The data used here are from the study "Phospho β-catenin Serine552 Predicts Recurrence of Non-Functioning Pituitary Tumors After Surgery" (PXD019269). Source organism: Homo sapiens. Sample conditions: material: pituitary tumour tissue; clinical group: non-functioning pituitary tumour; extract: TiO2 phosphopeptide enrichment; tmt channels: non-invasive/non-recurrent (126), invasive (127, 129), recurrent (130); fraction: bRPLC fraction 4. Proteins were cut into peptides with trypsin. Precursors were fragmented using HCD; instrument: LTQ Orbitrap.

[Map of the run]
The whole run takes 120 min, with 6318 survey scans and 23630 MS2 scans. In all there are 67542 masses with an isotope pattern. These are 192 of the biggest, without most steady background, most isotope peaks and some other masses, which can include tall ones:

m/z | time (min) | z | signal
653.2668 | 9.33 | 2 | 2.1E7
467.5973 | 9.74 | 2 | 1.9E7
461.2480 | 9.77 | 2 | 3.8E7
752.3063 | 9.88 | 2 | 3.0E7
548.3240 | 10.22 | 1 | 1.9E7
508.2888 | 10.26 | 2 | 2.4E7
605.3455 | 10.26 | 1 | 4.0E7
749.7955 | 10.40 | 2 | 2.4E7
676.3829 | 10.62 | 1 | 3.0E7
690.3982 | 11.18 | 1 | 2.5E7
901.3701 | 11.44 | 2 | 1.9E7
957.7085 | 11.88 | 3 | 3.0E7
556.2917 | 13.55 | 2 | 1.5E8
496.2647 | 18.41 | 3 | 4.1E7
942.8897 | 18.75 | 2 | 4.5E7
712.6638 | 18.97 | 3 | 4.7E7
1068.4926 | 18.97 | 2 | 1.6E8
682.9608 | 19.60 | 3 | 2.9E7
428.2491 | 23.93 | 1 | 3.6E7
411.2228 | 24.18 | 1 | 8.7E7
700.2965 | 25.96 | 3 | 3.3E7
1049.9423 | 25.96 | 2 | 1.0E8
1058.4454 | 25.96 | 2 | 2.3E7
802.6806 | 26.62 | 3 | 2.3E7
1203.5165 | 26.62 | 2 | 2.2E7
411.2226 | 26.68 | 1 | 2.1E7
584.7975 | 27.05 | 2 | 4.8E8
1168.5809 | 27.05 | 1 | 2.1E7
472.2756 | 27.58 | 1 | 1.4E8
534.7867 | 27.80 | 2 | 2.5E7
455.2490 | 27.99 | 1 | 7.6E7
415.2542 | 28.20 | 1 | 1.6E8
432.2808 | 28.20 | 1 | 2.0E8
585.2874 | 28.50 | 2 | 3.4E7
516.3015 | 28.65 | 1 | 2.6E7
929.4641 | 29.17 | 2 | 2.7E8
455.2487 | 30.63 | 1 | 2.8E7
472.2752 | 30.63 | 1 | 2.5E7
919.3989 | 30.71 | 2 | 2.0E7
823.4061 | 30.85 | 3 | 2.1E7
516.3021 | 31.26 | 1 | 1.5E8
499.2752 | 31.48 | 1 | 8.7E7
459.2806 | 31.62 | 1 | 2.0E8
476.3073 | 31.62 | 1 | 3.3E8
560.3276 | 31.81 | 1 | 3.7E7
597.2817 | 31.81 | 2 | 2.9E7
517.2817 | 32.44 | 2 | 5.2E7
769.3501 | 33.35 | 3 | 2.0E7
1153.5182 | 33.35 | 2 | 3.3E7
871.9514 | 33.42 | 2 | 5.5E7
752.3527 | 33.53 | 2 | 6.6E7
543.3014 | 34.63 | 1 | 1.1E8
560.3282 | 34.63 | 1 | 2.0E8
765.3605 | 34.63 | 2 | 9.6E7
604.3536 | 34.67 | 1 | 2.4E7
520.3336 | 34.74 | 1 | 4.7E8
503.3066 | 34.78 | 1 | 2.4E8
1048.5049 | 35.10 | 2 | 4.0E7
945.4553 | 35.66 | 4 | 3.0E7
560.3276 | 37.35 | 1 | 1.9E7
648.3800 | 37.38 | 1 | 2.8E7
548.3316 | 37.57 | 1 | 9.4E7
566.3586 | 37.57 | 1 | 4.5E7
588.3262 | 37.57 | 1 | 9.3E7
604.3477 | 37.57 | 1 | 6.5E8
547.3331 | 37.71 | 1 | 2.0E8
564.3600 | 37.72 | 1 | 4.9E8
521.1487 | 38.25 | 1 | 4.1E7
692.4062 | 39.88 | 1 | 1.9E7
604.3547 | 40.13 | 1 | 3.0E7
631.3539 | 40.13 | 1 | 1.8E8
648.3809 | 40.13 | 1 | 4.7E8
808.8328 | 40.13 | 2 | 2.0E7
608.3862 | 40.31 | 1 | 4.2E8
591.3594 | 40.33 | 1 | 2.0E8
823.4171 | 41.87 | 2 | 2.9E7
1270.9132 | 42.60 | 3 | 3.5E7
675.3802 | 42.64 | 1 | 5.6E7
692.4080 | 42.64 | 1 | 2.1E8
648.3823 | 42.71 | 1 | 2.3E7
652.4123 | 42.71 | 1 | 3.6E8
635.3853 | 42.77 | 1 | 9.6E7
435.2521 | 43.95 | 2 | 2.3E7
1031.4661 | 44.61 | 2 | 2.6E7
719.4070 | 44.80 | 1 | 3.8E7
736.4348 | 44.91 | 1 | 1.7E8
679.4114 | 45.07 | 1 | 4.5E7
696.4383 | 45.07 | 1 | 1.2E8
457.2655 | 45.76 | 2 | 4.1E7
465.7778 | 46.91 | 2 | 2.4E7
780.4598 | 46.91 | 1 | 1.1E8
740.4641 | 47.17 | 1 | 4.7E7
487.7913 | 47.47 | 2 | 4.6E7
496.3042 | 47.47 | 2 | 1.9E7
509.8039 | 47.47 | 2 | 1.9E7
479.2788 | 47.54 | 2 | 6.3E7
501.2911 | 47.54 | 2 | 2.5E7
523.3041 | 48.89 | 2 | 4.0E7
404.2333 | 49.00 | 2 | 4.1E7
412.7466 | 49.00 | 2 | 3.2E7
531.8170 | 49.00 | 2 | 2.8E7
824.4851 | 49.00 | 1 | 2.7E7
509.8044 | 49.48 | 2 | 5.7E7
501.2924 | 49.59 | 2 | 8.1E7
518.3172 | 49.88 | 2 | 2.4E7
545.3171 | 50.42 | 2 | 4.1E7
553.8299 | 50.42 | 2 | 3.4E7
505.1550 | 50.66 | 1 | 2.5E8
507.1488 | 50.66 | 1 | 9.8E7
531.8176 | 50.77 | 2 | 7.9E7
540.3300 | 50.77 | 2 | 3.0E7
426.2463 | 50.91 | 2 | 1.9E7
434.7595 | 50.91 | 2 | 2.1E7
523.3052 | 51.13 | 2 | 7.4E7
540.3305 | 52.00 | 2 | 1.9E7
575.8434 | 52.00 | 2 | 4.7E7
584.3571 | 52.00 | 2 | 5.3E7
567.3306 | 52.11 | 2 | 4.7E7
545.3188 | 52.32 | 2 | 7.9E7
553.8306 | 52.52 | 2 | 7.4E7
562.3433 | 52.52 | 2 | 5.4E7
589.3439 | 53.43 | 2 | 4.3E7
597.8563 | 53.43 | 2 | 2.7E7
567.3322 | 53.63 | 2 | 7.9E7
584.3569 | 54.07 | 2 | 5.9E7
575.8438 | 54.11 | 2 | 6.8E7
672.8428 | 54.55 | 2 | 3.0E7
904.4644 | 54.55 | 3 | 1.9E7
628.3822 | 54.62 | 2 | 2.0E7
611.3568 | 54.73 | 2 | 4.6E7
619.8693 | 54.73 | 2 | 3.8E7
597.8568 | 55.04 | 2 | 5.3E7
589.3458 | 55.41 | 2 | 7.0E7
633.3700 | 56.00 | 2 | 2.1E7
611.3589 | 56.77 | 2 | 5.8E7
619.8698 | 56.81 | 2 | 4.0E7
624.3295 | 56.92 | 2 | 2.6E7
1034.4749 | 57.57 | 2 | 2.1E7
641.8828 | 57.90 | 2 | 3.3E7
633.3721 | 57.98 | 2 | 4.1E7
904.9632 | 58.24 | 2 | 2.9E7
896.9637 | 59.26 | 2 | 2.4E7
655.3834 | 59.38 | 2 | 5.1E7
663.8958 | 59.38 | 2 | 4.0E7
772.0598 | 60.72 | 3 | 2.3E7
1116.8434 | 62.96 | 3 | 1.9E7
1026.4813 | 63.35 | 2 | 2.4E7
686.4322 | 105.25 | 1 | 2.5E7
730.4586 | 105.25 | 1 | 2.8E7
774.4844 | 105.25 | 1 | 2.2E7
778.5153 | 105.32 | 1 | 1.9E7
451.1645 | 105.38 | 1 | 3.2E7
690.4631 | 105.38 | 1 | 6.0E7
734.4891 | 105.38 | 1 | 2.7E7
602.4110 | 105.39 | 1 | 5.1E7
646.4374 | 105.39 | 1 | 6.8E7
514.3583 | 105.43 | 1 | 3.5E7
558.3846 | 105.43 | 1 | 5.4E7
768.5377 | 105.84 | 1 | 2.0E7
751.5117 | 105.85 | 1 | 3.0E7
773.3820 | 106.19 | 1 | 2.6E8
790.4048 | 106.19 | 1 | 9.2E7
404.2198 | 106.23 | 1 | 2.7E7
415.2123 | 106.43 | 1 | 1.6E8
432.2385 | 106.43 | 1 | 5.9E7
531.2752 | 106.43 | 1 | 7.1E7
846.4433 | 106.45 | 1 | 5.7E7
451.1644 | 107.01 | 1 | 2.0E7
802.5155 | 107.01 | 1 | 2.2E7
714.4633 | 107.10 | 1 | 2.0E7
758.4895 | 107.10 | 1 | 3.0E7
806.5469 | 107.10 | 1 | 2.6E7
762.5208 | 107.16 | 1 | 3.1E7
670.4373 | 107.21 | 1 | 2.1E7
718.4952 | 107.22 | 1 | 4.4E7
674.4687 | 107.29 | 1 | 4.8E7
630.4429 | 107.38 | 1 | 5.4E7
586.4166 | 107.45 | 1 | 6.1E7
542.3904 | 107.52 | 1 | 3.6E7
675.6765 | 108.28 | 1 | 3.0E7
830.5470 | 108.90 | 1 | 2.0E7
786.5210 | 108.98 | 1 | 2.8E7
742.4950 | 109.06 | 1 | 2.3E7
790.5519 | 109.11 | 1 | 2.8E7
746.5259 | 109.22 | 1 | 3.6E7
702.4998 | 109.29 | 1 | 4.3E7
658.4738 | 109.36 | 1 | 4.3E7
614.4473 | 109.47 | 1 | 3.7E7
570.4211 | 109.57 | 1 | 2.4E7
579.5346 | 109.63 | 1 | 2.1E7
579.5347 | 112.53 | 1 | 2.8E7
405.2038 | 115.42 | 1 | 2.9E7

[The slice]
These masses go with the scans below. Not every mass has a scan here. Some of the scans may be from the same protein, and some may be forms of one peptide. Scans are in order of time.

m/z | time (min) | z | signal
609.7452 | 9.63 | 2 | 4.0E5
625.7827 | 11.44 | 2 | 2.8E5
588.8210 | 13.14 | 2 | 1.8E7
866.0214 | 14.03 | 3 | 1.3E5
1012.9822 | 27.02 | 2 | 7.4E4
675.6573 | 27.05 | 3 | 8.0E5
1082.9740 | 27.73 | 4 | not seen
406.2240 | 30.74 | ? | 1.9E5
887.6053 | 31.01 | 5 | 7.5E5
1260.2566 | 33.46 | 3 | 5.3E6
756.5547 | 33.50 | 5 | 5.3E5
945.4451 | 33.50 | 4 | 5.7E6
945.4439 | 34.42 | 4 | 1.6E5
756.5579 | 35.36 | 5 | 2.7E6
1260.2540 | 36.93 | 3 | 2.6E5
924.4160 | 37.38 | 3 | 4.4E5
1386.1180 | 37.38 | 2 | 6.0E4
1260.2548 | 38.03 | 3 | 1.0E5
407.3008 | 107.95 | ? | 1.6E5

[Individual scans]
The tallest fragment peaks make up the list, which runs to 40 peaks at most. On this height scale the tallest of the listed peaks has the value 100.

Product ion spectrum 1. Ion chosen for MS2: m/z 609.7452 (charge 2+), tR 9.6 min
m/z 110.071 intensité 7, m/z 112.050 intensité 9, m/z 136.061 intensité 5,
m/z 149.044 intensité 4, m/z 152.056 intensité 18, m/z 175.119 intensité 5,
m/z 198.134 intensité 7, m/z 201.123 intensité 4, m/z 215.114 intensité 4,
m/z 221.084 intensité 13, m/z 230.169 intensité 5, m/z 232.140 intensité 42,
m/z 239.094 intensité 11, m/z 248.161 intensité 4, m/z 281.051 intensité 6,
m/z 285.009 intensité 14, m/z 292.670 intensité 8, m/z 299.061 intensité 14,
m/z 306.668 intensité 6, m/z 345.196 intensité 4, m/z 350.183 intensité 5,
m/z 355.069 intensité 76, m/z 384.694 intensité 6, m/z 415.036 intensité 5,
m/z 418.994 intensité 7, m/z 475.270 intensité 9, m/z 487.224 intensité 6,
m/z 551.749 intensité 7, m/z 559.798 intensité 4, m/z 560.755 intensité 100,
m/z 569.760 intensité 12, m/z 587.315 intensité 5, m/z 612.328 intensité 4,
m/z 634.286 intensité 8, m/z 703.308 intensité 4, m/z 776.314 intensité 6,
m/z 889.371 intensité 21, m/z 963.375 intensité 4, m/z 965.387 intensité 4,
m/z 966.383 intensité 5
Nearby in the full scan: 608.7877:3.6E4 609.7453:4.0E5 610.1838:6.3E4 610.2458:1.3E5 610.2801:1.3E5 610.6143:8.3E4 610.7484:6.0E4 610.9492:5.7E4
Best match: [TMT6plex]-DSSDS[Phospho]ADGR, 95%
Source protein: Cleavage and polyadenylation specificity factor subunit 7 (CPSF7, Q8N684)
Identified fragments:
560.755,p-H3PO4++
232.140,y2+
889.371,b7-H3PO4+
634.286,b4+
776.314,y8-H3PO4+
487.224,y5-H3PO4+
230.169,cleaved tag
175.119,y1+
703.308,b5-H3PO4+
345.196,b1+
215.114,y2-NH3+

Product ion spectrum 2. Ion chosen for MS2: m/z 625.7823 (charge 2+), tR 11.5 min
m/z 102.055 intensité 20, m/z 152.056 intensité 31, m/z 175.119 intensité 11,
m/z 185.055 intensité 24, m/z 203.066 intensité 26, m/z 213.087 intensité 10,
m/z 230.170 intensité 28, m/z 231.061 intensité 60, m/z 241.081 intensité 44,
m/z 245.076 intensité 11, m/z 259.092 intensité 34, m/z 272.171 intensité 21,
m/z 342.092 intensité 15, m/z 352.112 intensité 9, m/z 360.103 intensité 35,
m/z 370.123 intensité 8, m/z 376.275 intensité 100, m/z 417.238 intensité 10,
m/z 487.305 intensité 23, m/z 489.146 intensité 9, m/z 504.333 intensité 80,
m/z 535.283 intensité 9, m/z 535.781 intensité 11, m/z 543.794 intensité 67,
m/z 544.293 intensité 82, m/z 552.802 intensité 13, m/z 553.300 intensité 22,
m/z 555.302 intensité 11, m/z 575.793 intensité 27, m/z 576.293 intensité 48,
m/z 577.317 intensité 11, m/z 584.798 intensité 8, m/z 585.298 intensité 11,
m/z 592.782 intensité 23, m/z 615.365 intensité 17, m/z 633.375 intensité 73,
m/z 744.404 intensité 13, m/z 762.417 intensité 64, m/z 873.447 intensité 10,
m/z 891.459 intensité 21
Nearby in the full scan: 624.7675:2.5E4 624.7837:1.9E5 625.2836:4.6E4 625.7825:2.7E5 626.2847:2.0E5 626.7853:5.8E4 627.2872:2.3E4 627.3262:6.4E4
Best match: DDEEEEQK[TMT6plex], 99%
Source protein: Beta-catenin-like protein 1 (CTNNBL1, Q8WYA6)
Identified fragments:
376.275,y1+
504.333,y2+
633.375,y3+
762.417,y4+
231.061,b2+
241.081,internal EE-H2O
360.103,b3+
259.092,internal EE
230.170,cleaved tag
203.066,a2+
487.305,y2-NH3+
891.459,y5+
102.055,immonium E
615.365,y3-H2O+
342.092,b3-H2O+
744.404,y4-H2O+
245.076,internal DE
873.447,y5-H2O+
489.146,b4+

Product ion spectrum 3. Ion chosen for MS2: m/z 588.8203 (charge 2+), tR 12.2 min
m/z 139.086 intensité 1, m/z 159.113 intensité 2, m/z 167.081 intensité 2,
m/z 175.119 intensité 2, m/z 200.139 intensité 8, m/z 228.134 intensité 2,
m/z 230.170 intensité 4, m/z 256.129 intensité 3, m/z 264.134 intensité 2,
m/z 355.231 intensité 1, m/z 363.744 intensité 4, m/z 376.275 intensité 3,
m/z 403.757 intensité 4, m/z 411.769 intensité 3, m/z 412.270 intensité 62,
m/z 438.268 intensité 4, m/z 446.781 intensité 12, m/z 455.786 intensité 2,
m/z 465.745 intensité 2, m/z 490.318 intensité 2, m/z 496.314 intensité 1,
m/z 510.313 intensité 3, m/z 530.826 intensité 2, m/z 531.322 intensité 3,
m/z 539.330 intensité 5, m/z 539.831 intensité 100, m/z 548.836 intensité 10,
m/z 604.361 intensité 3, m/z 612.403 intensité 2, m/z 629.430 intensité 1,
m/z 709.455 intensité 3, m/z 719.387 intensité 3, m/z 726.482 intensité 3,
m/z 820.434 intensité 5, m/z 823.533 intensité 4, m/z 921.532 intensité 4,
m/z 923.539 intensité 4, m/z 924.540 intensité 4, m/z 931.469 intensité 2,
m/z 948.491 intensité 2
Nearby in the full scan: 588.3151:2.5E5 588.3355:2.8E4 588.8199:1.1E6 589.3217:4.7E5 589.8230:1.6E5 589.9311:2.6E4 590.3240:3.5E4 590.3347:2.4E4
Best match: [TMT6plex]-NGGVM[Oxidation]AVGAR, 30%
Source protein: Translational activator of cytochrome c oxidase 1 (TACO1, Q9BSH4), if the peptide is right
Identified fragments:
230.170,cleaved tag
719.387,y7+
175.119,y1+
931.469,b8+

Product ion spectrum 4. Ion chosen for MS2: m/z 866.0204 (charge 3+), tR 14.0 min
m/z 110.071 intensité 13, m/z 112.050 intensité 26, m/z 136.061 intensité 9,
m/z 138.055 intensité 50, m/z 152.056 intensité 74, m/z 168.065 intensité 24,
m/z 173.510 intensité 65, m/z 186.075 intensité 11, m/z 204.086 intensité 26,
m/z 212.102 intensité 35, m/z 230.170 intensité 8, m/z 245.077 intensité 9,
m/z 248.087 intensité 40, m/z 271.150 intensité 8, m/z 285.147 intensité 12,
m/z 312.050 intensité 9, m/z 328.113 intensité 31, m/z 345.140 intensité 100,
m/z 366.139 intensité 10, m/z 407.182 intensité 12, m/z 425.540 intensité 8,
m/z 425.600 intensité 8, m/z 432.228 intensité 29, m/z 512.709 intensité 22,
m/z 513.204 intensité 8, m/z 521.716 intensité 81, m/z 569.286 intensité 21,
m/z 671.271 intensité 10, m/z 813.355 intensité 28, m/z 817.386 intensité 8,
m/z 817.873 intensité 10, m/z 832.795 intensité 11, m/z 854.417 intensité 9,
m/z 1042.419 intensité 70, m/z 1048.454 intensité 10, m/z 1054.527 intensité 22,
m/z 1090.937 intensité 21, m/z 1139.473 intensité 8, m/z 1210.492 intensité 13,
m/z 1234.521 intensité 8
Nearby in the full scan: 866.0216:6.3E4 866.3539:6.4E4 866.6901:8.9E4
Best match: [TMT6plex]-SDHEDNDPSDVDQHSGSEAPND, 90%
Source protein: RNA polymerase-associated protein LEO1 (LEO1, Q8WVC0)
Identified fragments:
345.140,y3+
521.716,b7++
1042.419,b7+
248.087,y2+
212.102,internal PN
328.113,y3-NH3+
432.228,b2+
813.355,b5+
512.709,b7-H2O++
569.286,b3+
1090.937,b18++
110.071,immonium H
285.147,b3++
407.182,b5++
671.271,b10++
245.077,internal ED
513.204,b7-NH3++
230.170,cleaved tag
1139.473,b8+

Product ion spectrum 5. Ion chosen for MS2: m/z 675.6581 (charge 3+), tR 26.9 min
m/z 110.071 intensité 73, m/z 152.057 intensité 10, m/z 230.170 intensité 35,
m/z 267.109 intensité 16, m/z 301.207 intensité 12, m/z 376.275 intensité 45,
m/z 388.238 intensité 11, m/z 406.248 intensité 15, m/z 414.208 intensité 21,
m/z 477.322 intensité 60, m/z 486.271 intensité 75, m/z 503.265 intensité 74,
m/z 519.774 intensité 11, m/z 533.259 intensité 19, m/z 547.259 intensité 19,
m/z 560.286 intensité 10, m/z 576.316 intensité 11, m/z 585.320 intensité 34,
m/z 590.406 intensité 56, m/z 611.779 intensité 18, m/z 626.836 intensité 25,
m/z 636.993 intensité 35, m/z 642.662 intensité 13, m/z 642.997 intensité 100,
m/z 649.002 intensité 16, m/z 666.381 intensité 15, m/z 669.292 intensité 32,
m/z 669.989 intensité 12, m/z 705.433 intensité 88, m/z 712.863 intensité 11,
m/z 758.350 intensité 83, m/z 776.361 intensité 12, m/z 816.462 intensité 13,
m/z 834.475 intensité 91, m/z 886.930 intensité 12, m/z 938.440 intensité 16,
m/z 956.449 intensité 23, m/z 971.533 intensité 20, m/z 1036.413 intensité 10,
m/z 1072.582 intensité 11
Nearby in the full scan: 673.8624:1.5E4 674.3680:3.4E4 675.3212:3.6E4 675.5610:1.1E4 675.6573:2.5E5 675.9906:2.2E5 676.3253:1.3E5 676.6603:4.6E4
Best match: [TMT6plex]-AS[Phospho]N[Deamidated]GDTPTHEDLTK[TMT6plex], 90%
Source protein: Protein 4.1 (EPB41, P11171)
Identified fragments:
642.997,p-H3PO4+++
834.475,y5+
705.433,y4+
758.350,b6-H3PO4+
486.271,y6++
110.071,immonium H
477.322,y2+
590.406,y3+
376.275,y1+
230.170,cleaved tag
585.320,y8++
669.292,b11-H3PO4++
626.836,y9-H2O++
956.449,b8-H3PO4+
971.533,y6+
547.259,b9-H3PO4++
611.779,b10-H3PO4++
267.109,internal HE
816.462,y5-H2O+
776.361,b13-H3PO4++
301.207,b1+
1072.582,y7+
576.316,y8-H2O++
712.863,y11-H2O++
1036.413,b8-H2O+

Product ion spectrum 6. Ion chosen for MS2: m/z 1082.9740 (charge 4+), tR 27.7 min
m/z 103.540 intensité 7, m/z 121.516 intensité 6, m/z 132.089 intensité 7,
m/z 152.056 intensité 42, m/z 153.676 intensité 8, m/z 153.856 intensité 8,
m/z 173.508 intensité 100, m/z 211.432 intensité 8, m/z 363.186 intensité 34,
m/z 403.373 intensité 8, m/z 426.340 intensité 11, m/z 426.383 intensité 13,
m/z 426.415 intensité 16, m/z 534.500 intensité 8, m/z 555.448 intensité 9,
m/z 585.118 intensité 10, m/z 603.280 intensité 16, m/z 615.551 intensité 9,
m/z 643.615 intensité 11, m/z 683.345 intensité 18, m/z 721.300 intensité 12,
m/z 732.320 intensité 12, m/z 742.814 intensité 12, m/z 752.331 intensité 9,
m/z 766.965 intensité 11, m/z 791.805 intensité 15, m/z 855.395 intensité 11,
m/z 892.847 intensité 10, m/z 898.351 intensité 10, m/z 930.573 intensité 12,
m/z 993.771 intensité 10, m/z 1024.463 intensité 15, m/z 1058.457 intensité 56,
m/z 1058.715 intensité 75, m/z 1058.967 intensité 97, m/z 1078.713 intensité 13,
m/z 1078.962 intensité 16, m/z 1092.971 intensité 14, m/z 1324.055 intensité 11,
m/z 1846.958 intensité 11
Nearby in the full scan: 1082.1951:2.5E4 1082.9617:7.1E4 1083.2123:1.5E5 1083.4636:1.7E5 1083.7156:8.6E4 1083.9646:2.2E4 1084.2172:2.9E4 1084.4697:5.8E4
Best match: none found

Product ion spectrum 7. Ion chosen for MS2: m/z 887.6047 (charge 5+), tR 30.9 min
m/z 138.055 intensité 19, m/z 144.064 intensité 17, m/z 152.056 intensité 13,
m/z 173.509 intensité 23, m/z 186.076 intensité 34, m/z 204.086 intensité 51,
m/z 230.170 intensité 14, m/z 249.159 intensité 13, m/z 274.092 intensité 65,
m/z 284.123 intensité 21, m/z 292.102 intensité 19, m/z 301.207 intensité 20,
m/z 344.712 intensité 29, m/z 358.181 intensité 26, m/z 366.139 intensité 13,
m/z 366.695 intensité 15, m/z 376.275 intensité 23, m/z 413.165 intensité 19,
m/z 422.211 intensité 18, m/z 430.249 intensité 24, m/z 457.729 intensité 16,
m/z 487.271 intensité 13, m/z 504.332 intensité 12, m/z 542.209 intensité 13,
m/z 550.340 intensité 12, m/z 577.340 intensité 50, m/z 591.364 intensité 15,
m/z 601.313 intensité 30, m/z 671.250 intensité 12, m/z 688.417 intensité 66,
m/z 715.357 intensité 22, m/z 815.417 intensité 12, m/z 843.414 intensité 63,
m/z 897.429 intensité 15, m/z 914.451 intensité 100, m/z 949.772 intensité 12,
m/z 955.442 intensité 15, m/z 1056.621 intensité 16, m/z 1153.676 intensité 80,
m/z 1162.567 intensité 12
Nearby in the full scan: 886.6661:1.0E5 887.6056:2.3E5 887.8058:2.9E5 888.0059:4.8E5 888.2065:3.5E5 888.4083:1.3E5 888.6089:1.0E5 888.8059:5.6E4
Best match: unidentified

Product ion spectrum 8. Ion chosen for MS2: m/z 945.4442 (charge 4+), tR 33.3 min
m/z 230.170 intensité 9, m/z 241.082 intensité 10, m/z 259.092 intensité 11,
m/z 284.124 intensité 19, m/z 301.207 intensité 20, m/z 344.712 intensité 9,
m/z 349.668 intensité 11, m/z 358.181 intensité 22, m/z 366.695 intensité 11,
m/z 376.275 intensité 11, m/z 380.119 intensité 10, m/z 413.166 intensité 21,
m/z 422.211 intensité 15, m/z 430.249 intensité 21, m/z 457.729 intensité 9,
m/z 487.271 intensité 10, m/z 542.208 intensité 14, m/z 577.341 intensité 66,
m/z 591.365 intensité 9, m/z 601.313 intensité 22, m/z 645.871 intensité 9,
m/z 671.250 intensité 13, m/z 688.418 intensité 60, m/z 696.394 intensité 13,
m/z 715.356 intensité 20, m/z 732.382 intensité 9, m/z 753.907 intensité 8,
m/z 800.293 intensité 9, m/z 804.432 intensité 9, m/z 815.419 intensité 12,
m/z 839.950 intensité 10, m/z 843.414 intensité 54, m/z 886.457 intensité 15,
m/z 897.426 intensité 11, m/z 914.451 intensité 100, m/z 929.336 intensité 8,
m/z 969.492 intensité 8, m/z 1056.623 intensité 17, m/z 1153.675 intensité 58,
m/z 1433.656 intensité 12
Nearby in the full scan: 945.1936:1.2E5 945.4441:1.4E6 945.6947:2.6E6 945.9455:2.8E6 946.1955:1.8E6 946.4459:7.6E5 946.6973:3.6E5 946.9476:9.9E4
Best match: [TMT6plex]-AEGNNQAPGEEEEEEEEATN[Deamidated]THPPASLPSQK[TMT6plex], 98%
Source protein: Chromogranin-A (CHGA, P10645)
Identified fragments:
914.451,b7+
577.341,y9++
688.418,y4+
1153.675,y9+
843.414,b6+
601.313,b4+
430.249,b2+
413.166,internal PGEE
301.207,b1+
715.356,b5+
284.124,internal PGE
1056.623,y8+
886.457,a7+
542.208,internal PGEEE
696.394,y11++
671.250,internal PGEEEE
815.419,a6+
259.092,internal EE
897.426,b7-NH3+
376.275,y1+
241.082,internal EE-H2O
839.950,y14++
487.271,b3+
645.871,y10++
230.170,cleaved tag
344.712,y4++
591.365,y3+
804.432,y13++
753.907,y12++

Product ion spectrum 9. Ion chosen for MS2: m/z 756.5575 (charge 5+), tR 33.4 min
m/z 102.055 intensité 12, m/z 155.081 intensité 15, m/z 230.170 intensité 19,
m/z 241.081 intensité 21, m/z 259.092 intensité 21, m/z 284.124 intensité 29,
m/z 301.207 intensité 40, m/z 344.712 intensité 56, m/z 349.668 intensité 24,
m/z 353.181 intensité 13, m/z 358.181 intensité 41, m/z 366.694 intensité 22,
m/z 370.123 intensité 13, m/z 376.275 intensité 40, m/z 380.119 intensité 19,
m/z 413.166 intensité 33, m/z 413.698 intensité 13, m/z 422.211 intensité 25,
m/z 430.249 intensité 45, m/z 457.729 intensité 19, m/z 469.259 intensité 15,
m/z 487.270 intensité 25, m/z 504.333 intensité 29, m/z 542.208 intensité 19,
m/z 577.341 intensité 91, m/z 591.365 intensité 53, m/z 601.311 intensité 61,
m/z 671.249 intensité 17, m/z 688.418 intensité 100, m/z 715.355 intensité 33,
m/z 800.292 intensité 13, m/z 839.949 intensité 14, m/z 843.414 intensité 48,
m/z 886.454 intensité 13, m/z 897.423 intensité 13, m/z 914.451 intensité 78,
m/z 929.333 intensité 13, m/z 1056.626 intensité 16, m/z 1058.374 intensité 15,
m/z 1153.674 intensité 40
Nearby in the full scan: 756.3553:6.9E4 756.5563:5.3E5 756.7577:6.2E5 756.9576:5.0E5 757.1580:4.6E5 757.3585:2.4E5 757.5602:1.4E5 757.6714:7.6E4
The same neutral mass as scan 8, at another charge and at about the same time. Shared peaks include scan 8's y1+, y3+, y4+, y4++, y8+, y9+, y9++ and y14++.
Best match: [TMT6plex]-AEGNNQAPGEEEEEEEEATN[Deamidated]THPPASLPSQK[TMT6plex], 80%
Source protein: Chromogranin-A (CHGA, P10645), if the peptide is right
Identified fragments:
688.418,y4+
577.341,y9++
914.451,b7+
601.311,b4+
344.712,y4++
591.365,y3+
843.414,b6+
430.249,b2+
376.275,y1+
301.207,b1+
1153.674,y9+
413.166,internal PGEE
715.355,b5+
504.333,y2+
284.124,internal PGE
487.270,b3+
259.092,internal EE
241.081,internal EE-H2O
230.170,cleaved tag
542.208,internal PGEEE
671.249,internal PGEEEE
1056.626,y8+
469.259,b3-H2O+
155.081,internal PG
839.949,y14++
897.423,b7-NH3+
353.181,internal PPAS
886.454,a7+
102.055,immonium E

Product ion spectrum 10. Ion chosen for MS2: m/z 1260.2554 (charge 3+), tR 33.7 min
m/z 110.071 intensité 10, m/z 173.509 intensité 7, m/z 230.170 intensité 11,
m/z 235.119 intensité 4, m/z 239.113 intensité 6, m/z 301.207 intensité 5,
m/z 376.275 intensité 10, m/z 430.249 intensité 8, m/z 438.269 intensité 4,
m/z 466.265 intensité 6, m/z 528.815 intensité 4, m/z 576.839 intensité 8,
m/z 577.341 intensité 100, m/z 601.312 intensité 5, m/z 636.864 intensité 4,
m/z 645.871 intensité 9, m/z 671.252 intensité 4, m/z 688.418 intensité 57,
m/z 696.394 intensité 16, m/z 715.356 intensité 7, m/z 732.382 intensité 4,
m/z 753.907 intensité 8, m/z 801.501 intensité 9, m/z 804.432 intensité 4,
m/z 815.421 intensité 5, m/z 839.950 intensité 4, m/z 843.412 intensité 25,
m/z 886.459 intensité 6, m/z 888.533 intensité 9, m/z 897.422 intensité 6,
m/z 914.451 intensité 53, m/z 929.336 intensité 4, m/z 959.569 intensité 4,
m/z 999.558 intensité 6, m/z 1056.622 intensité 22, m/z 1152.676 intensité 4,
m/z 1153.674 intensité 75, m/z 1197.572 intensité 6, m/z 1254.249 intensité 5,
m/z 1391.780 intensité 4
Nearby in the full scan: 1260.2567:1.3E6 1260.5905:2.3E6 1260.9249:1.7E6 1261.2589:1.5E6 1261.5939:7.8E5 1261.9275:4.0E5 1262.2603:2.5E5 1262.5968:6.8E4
Same neutral mass as scan 8, at another charge and at about the same time. Shared peaks include scan 8's y8+, y9+, y9++, y10++, y11++, y12++, y13++ and y14++.
Best match: [TMT6plex]-AEGNNQAPGEEEEEEEEATN[Deamidated]THPPASLPSQK[TMT6plex], 98%
Source protein: Chromogranin-A (CHGA, P10645)
Identified fragments:
577.341,y9++
1153.674,y9+
688.418,y4+
914.451,b7+
843.412,b6+
1056.622,y8+
696.394,y11++
230.170,cleaved tag
110.071,immonium H
376.275,y1+
645.871,y10++
801.501,y5+
888.533,y6+
430.249,b2+
753.907,y12++
715.356,b5+
886.459,a7+
239.113,internal TH
897.422,b7-NH3+
466.265,internal PPASL
1197.572,b10+
815.421,a6+
301.207,b1+
601.312,b4+
1254.249,p-H2O+++
528.815,y8++
959.569,y7+
839.950,y14++
1391.780,y11+
804.432,y13++
636.864,y10-H2O++
671.252,internal PGEEEE
235.119,internal HP

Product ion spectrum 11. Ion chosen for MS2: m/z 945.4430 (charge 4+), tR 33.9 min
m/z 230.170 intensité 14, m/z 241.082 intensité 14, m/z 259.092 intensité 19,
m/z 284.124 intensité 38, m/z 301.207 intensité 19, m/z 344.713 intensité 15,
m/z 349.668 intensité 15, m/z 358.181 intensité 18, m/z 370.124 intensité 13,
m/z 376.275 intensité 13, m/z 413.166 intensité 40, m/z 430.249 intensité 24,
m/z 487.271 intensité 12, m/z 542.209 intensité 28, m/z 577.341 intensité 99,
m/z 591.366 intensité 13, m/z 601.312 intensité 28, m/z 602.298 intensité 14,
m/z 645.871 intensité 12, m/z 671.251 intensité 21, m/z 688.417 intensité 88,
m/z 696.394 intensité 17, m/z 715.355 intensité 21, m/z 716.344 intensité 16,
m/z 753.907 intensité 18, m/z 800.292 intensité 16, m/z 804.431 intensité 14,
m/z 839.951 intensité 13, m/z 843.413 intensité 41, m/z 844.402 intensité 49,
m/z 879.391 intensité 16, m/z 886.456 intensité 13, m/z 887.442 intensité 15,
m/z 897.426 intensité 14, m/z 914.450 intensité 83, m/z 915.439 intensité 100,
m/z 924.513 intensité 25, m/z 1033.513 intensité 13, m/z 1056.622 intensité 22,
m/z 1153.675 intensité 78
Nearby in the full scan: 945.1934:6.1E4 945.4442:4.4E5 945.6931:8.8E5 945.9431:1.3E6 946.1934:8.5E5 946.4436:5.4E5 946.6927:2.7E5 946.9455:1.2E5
Same neutral mass as scan 10, at another charge and at about the same time. Recurring here: that scan's y8+, y9+, y9++, y10++, y11++, y12++, y13++ and y14++.
Best match: [TMT6plex]-AEGNNQAPGEEEEEEEEATN[Deamidated]THPPASLPSQK[TMT6plex], 98%
Source protein: Chromogranin-A (CHGA, P10645)
Identified fragments:
577.341,y9++
688.417,y4+
914.450,b7+
1153.675,y9+
843.413,b6+
413.166,internal PGEE
284.124,internal PGE
601.312,b4+
542.209,internal PGEEE
430.249,b2+
1056.622,y8+
715.355,b5+
671.251,internal PGEEEE
259.092,internal EE
301.207,b1+
753.907,y12++
696.394,y11++
344.713,y4++
241.082,internal EE-H2O
804.431,y13++
897.426,b7-NH3+
230.170,cleaved tag
839.951,y14++
886.456,a7+
376.275,y1+
1033.513,y17++
591.366,y3+
487.271,b3+
645.871,y10++

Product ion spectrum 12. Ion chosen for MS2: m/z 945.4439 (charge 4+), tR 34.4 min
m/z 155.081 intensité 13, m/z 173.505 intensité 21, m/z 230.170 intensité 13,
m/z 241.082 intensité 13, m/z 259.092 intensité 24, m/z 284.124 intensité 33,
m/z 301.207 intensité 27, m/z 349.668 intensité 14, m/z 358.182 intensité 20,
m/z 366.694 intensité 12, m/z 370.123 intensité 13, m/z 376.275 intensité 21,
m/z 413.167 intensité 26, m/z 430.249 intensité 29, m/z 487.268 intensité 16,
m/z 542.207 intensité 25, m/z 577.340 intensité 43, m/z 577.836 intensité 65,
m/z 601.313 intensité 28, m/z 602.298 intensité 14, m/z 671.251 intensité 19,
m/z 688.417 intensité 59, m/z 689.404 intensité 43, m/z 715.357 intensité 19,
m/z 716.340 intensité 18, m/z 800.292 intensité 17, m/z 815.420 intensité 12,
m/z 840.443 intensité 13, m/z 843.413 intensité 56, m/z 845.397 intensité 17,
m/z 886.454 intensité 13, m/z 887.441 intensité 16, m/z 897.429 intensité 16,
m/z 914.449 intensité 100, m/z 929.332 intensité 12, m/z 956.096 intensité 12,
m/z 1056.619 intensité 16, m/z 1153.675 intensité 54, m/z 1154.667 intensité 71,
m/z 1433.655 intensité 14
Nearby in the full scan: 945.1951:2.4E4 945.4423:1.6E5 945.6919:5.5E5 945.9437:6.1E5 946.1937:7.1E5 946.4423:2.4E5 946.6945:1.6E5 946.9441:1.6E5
The same precursor as scan 8. Recurring here: that scan's b5+, b6+, b7+, y1+, y4+, y8+, y9+ and y9++.
Best match: [TMT6plex]-AEGNNQAPGEEEEEEEEATN[Deamidated]THPPASLPSQK[TMT6plex], 75%
Source protein: Chromogranin-A (CHGA, P10645), if the peptide is right
Identified fragments:
914.449,b7+
688.417,y4+
843.413,b6+
1153.675,y9+
577.340,y9++
284.124,internal PGE
430.249,b2+
601.313,b4+
301.207,b1+
413.167,internal PGEE
542.207,internal PGEEE
259.092,internal EE
376.275,y1+
671.251,internal PGEEEE
715.357,b5+
487.268,b3+
1056.619,y8+
897.429,b7-NH3+
241.082,internal EE-H2O
155.081,internal PG
230.170,cleaved tag
886.454,a7+
815.420,a6+

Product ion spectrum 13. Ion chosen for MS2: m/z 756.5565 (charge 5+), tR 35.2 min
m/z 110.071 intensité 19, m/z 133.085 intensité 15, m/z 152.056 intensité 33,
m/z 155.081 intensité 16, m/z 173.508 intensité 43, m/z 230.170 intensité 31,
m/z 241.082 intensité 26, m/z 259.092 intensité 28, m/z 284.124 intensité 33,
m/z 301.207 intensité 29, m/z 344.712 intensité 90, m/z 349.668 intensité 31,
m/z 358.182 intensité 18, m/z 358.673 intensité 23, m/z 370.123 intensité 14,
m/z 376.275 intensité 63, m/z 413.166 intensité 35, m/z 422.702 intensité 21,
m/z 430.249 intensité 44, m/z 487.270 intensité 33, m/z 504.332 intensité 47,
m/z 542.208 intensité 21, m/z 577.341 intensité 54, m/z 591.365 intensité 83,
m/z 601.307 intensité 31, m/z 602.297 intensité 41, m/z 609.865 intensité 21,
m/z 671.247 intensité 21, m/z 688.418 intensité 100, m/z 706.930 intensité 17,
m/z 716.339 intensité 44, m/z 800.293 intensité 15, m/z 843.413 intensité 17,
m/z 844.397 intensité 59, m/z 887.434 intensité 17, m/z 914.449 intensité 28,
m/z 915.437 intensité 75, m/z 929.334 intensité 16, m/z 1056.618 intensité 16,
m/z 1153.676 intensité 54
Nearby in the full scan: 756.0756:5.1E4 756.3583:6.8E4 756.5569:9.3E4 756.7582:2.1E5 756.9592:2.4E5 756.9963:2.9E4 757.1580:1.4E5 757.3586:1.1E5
The same neutral mass as scan 8, in a different charge state, but 2 min later. A modification may sit on another residue here, which would move the fragments between the two sites. Shared peaks include that scan's b3+, y1+, y3+, y4+, y4++, y8+, y9+ and y9++.
Best match: [TMT6plex]-AEGN[Deamidated]NQAPGEEEEEEEEATNTHPPASLPSQK[TMT6plex], 75%; [TMT6plex]-AEGNN[Deamidated]QAPGEEEEEEEEATNTHPPASLPSQK[TMT6plex], 15%
Source protein: Chromogranin-A (CHGA, P10645)
Identified fragments for the leading candidate:
688.418,y4+
344.712,y4++
591.365,y3+
915.437,b7+
376.275,y1+
844.397,b6+
577.341,y9++
1153.676,y9+
504.332,y2+
716.339,b5+
430.249,b2+
602.297,b4+
413.166,internal PGEE
487.270,b3+
284.124,internal PGE
230.170,cleaved tag
301.207,b1+
259.092,internal EE
241.082,internal EE-H2O
671.247,internal PGEEEE
542.208,internal PGEEE
110.071,immonium H
887.434,a7+
155.081,internal PG
1056.618,y8+

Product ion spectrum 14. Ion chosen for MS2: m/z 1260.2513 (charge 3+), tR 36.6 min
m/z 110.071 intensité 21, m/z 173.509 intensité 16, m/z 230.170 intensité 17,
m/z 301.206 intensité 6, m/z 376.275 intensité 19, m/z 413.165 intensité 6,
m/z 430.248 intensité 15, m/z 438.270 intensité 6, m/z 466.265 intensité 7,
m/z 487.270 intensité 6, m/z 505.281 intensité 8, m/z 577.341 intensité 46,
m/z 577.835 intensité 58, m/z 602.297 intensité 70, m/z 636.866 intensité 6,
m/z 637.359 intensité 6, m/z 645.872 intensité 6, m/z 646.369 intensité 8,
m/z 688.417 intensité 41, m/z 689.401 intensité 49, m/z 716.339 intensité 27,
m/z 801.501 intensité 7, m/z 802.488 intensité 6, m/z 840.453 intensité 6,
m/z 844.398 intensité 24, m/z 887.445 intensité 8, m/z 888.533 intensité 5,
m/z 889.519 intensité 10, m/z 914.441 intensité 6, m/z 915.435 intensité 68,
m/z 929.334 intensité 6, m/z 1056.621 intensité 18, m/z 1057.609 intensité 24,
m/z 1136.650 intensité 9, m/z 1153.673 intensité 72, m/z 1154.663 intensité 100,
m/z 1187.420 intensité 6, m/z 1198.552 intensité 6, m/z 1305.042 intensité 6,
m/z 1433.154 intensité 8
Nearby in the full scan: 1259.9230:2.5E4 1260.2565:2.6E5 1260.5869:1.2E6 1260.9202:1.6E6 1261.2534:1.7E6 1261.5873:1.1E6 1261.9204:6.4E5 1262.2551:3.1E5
Same neutral mass as scan 11, at another charge, but 3 min later. A modification may sit on another residue here, which would move the fragments between the two sites. Shared peaks include that scan's b2+, b3+, y1+, y4+, y8+, y9+, y9++ and y10++.
Best match: [TMT6plex]-AEGN[Deamidated]NQAPGEEEEEEEEATNTHPPASLPSQK[TMT6plex], 98%
Source protein: Chromogranin-A (CHGA, P10645)
Identified fragments:
1153.673,y9+
602.297,b4+
915.435,b7+
577.341,y9++
688.417,y4+
716.339,b5+
844.398,b6+
110.071,immonium H
376.275,y1+
1056.621,y8+
230.170,cleaved tag
430.248,b2+
1136.650,y9-NH3+
887.445,a7+
646.369,y10++ iso1
466.265,internal PPASL
801.501,y5+
637.359,y10-NH3++
1305.042,b22-NH3++
301.206,b1+
487.270,b3+
645.872,y10++
413.165,internal PGEE
1198.552,b10+
636.866,y10-H2O++
888.533,y6+

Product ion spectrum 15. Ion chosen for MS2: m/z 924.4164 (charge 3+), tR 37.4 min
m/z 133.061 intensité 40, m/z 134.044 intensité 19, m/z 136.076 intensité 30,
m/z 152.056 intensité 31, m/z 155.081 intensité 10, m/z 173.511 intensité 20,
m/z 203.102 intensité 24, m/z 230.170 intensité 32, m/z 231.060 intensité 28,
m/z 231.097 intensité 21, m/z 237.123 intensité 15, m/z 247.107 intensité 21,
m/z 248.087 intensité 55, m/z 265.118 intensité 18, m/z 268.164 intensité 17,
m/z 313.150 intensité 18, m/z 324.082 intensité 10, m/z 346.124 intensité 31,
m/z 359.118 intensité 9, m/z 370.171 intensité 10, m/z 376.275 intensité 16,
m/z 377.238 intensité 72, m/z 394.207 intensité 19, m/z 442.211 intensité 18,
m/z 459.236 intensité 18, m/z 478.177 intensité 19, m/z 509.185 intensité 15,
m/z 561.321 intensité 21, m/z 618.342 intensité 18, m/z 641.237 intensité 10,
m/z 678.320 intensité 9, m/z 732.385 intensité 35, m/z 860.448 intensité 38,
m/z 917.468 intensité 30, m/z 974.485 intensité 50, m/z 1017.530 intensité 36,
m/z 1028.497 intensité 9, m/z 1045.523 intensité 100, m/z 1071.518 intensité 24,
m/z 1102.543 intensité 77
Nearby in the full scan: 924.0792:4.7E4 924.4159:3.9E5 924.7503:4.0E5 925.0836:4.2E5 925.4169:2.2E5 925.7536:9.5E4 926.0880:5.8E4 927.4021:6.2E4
Best match: [TMT6plex]-FPSGNQGGAGPSQGSGGGTGGSVYTEDN, 90%
Source protein: Transitional endoplasmic reticulum ATPase (VCP, P55072)
Identified fragments:
1045.523,b9+
1102.543,b10+
377.238,b1+
248.087,y2+
974.485,b8+
133.061,y1+
860.448,b6+
1017.530,a9+
732.385,b5+
230.170,cleaved tag
346.124,internal TED
136.076,immonium Y
917.468,b7+
231.060,y2-NH3+
203.102,internal TE-CO
247.107,internal YT-H2O
561.321,b3+
231.097,internal TE
478.177,y4+
618.342,b4+
265.118,internal YT
313.150,internal PSQ
237.123,internal YT-CO
509.185,internal YTED
641.237,y5+
155.081,internal GP
370.171,internal GPSQ
1028.497,b9-NH3+
359.118,y3-H2O+

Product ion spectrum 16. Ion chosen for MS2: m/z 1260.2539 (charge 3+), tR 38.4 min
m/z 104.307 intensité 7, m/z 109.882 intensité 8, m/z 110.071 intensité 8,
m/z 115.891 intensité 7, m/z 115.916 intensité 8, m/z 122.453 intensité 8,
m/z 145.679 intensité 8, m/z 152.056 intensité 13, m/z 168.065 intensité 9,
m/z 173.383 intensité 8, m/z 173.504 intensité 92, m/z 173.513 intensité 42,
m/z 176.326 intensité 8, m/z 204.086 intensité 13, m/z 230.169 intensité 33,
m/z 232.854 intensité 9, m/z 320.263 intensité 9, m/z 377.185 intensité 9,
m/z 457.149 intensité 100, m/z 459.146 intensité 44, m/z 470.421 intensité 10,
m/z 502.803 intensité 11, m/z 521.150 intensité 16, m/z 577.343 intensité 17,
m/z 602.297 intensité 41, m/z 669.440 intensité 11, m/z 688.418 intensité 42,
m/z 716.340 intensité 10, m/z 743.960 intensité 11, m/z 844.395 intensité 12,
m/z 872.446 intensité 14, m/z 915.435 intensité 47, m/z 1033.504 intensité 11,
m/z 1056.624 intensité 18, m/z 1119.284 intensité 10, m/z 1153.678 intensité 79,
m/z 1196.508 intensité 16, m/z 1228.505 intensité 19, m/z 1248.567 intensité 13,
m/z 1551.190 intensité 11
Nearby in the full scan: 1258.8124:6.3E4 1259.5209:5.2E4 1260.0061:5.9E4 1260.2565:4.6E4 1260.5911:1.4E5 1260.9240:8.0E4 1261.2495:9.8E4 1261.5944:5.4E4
The same neutral mass as scan 11, in a different charge state, but 5 min later. A modification may sit on another residue here, which would move the fragments between the two sites. The peaks in common include that scan's y4+, y8+, y9+ and y9++.
Best match: [TMT6plex]-AEGN[Deamidated]NQAPGEEEEEEEEATNTHPPASLPSQK[TMT6plex], 55%
Source protein: Chromogranin-A (CHGA, P10645), if the peptide is right
Identified fragments:
1153.678,y9+
915.435,b7+
688.418,y4+
602.297,b4+
230.169,cleaved tag
1056.624,y8+
577.343,y9++
844.395,b6+
716.340,b5+
110.071,immonium H

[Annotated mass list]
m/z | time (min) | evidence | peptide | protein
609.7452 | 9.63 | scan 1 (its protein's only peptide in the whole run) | [TMT6plex]-DSSDS[Phospho]ADGR | CPSF7 (rests on one peptide)
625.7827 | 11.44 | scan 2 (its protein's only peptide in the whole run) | DDEEEEQK[TMT6plex] | CTNNBL1 (rests on one peptide)
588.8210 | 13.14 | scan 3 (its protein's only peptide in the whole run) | [TMT6plex]-NGGVM[Oxidation]AVGAR (only a guess) | TACO1, if the peptide is right (rests on one peptide)
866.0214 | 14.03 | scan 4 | [TMT6plex]-SDHEDNDPSDVDQHSGSEAPND | LEO1
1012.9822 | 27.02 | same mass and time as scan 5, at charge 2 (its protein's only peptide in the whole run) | [TMT6plex]-AS[Phospho]N[Deamidated]GDTPTHEDLTK[TMT6plex] | EPB41 (rests on one peptide)
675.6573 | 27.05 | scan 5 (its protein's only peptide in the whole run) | [TMT6plex]-AS[Phospho]N[Deamidated]GDTPTHEDLTK[TMT6plex] | EPB41 (rests on one peptide)
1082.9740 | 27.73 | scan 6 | not assigned | -
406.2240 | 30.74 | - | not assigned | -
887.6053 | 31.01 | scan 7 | not assigned | -
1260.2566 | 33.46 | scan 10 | [TMT6plex]-AEGNNQAPGEEEEEEEEATN[Deamidated]THPPASLPSQK[TMT6plex] | CHGA
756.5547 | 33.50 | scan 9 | [TMT6plex]-AEGNNQAPGEEEEEEEEATN[Deamidated]THPPASLPSQK[TMT6plex] (uncertain) | CHGA, if the peptide is right
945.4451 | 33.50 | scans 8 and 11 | [TMT6plex]-AEGNNQAPGEEEEEEEEATN[Deamidated]THPPASLPSQK[TMT6plex] | CHGA
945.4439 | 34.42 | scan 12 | [TMT6plex]-AEGNNQAPGEEEEEEEEATN[Deamidated]THPPASLPSQK[TMT6plex] (uncertain) | CHGA, if the peptide is right
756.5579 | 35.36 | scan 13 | [TMT6plex]-AEGN[Deamidated]NQAPGEEEEEEEEATNTHPPASLPSQK[TMT6plex] (site uncertain) | CHGA
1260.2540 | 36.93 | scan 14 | [TMT6plex]-AEGN[Deamidated]NQAPGEEEEEEEEATNTHPPASLPSQK[TMT6plex] | CHGA
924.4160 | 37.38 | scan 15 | [TMT6plex]-FPSGNQGGAGPSQGSGGGTGGSVYTEDN | VCP
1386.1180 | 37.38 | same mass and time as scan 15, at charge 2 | [TMT6plex]-FPSGNQGGAGPSQGSGGGTGGSVYTEDN | VCP
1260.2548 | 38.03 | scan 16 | [TMT6plex]-AEGN[Deamidated]NQAPGEEEEEEEEATNTHPPASLPSQK[TMT6plex] (uncertain) | CHGA, if the peptide is right
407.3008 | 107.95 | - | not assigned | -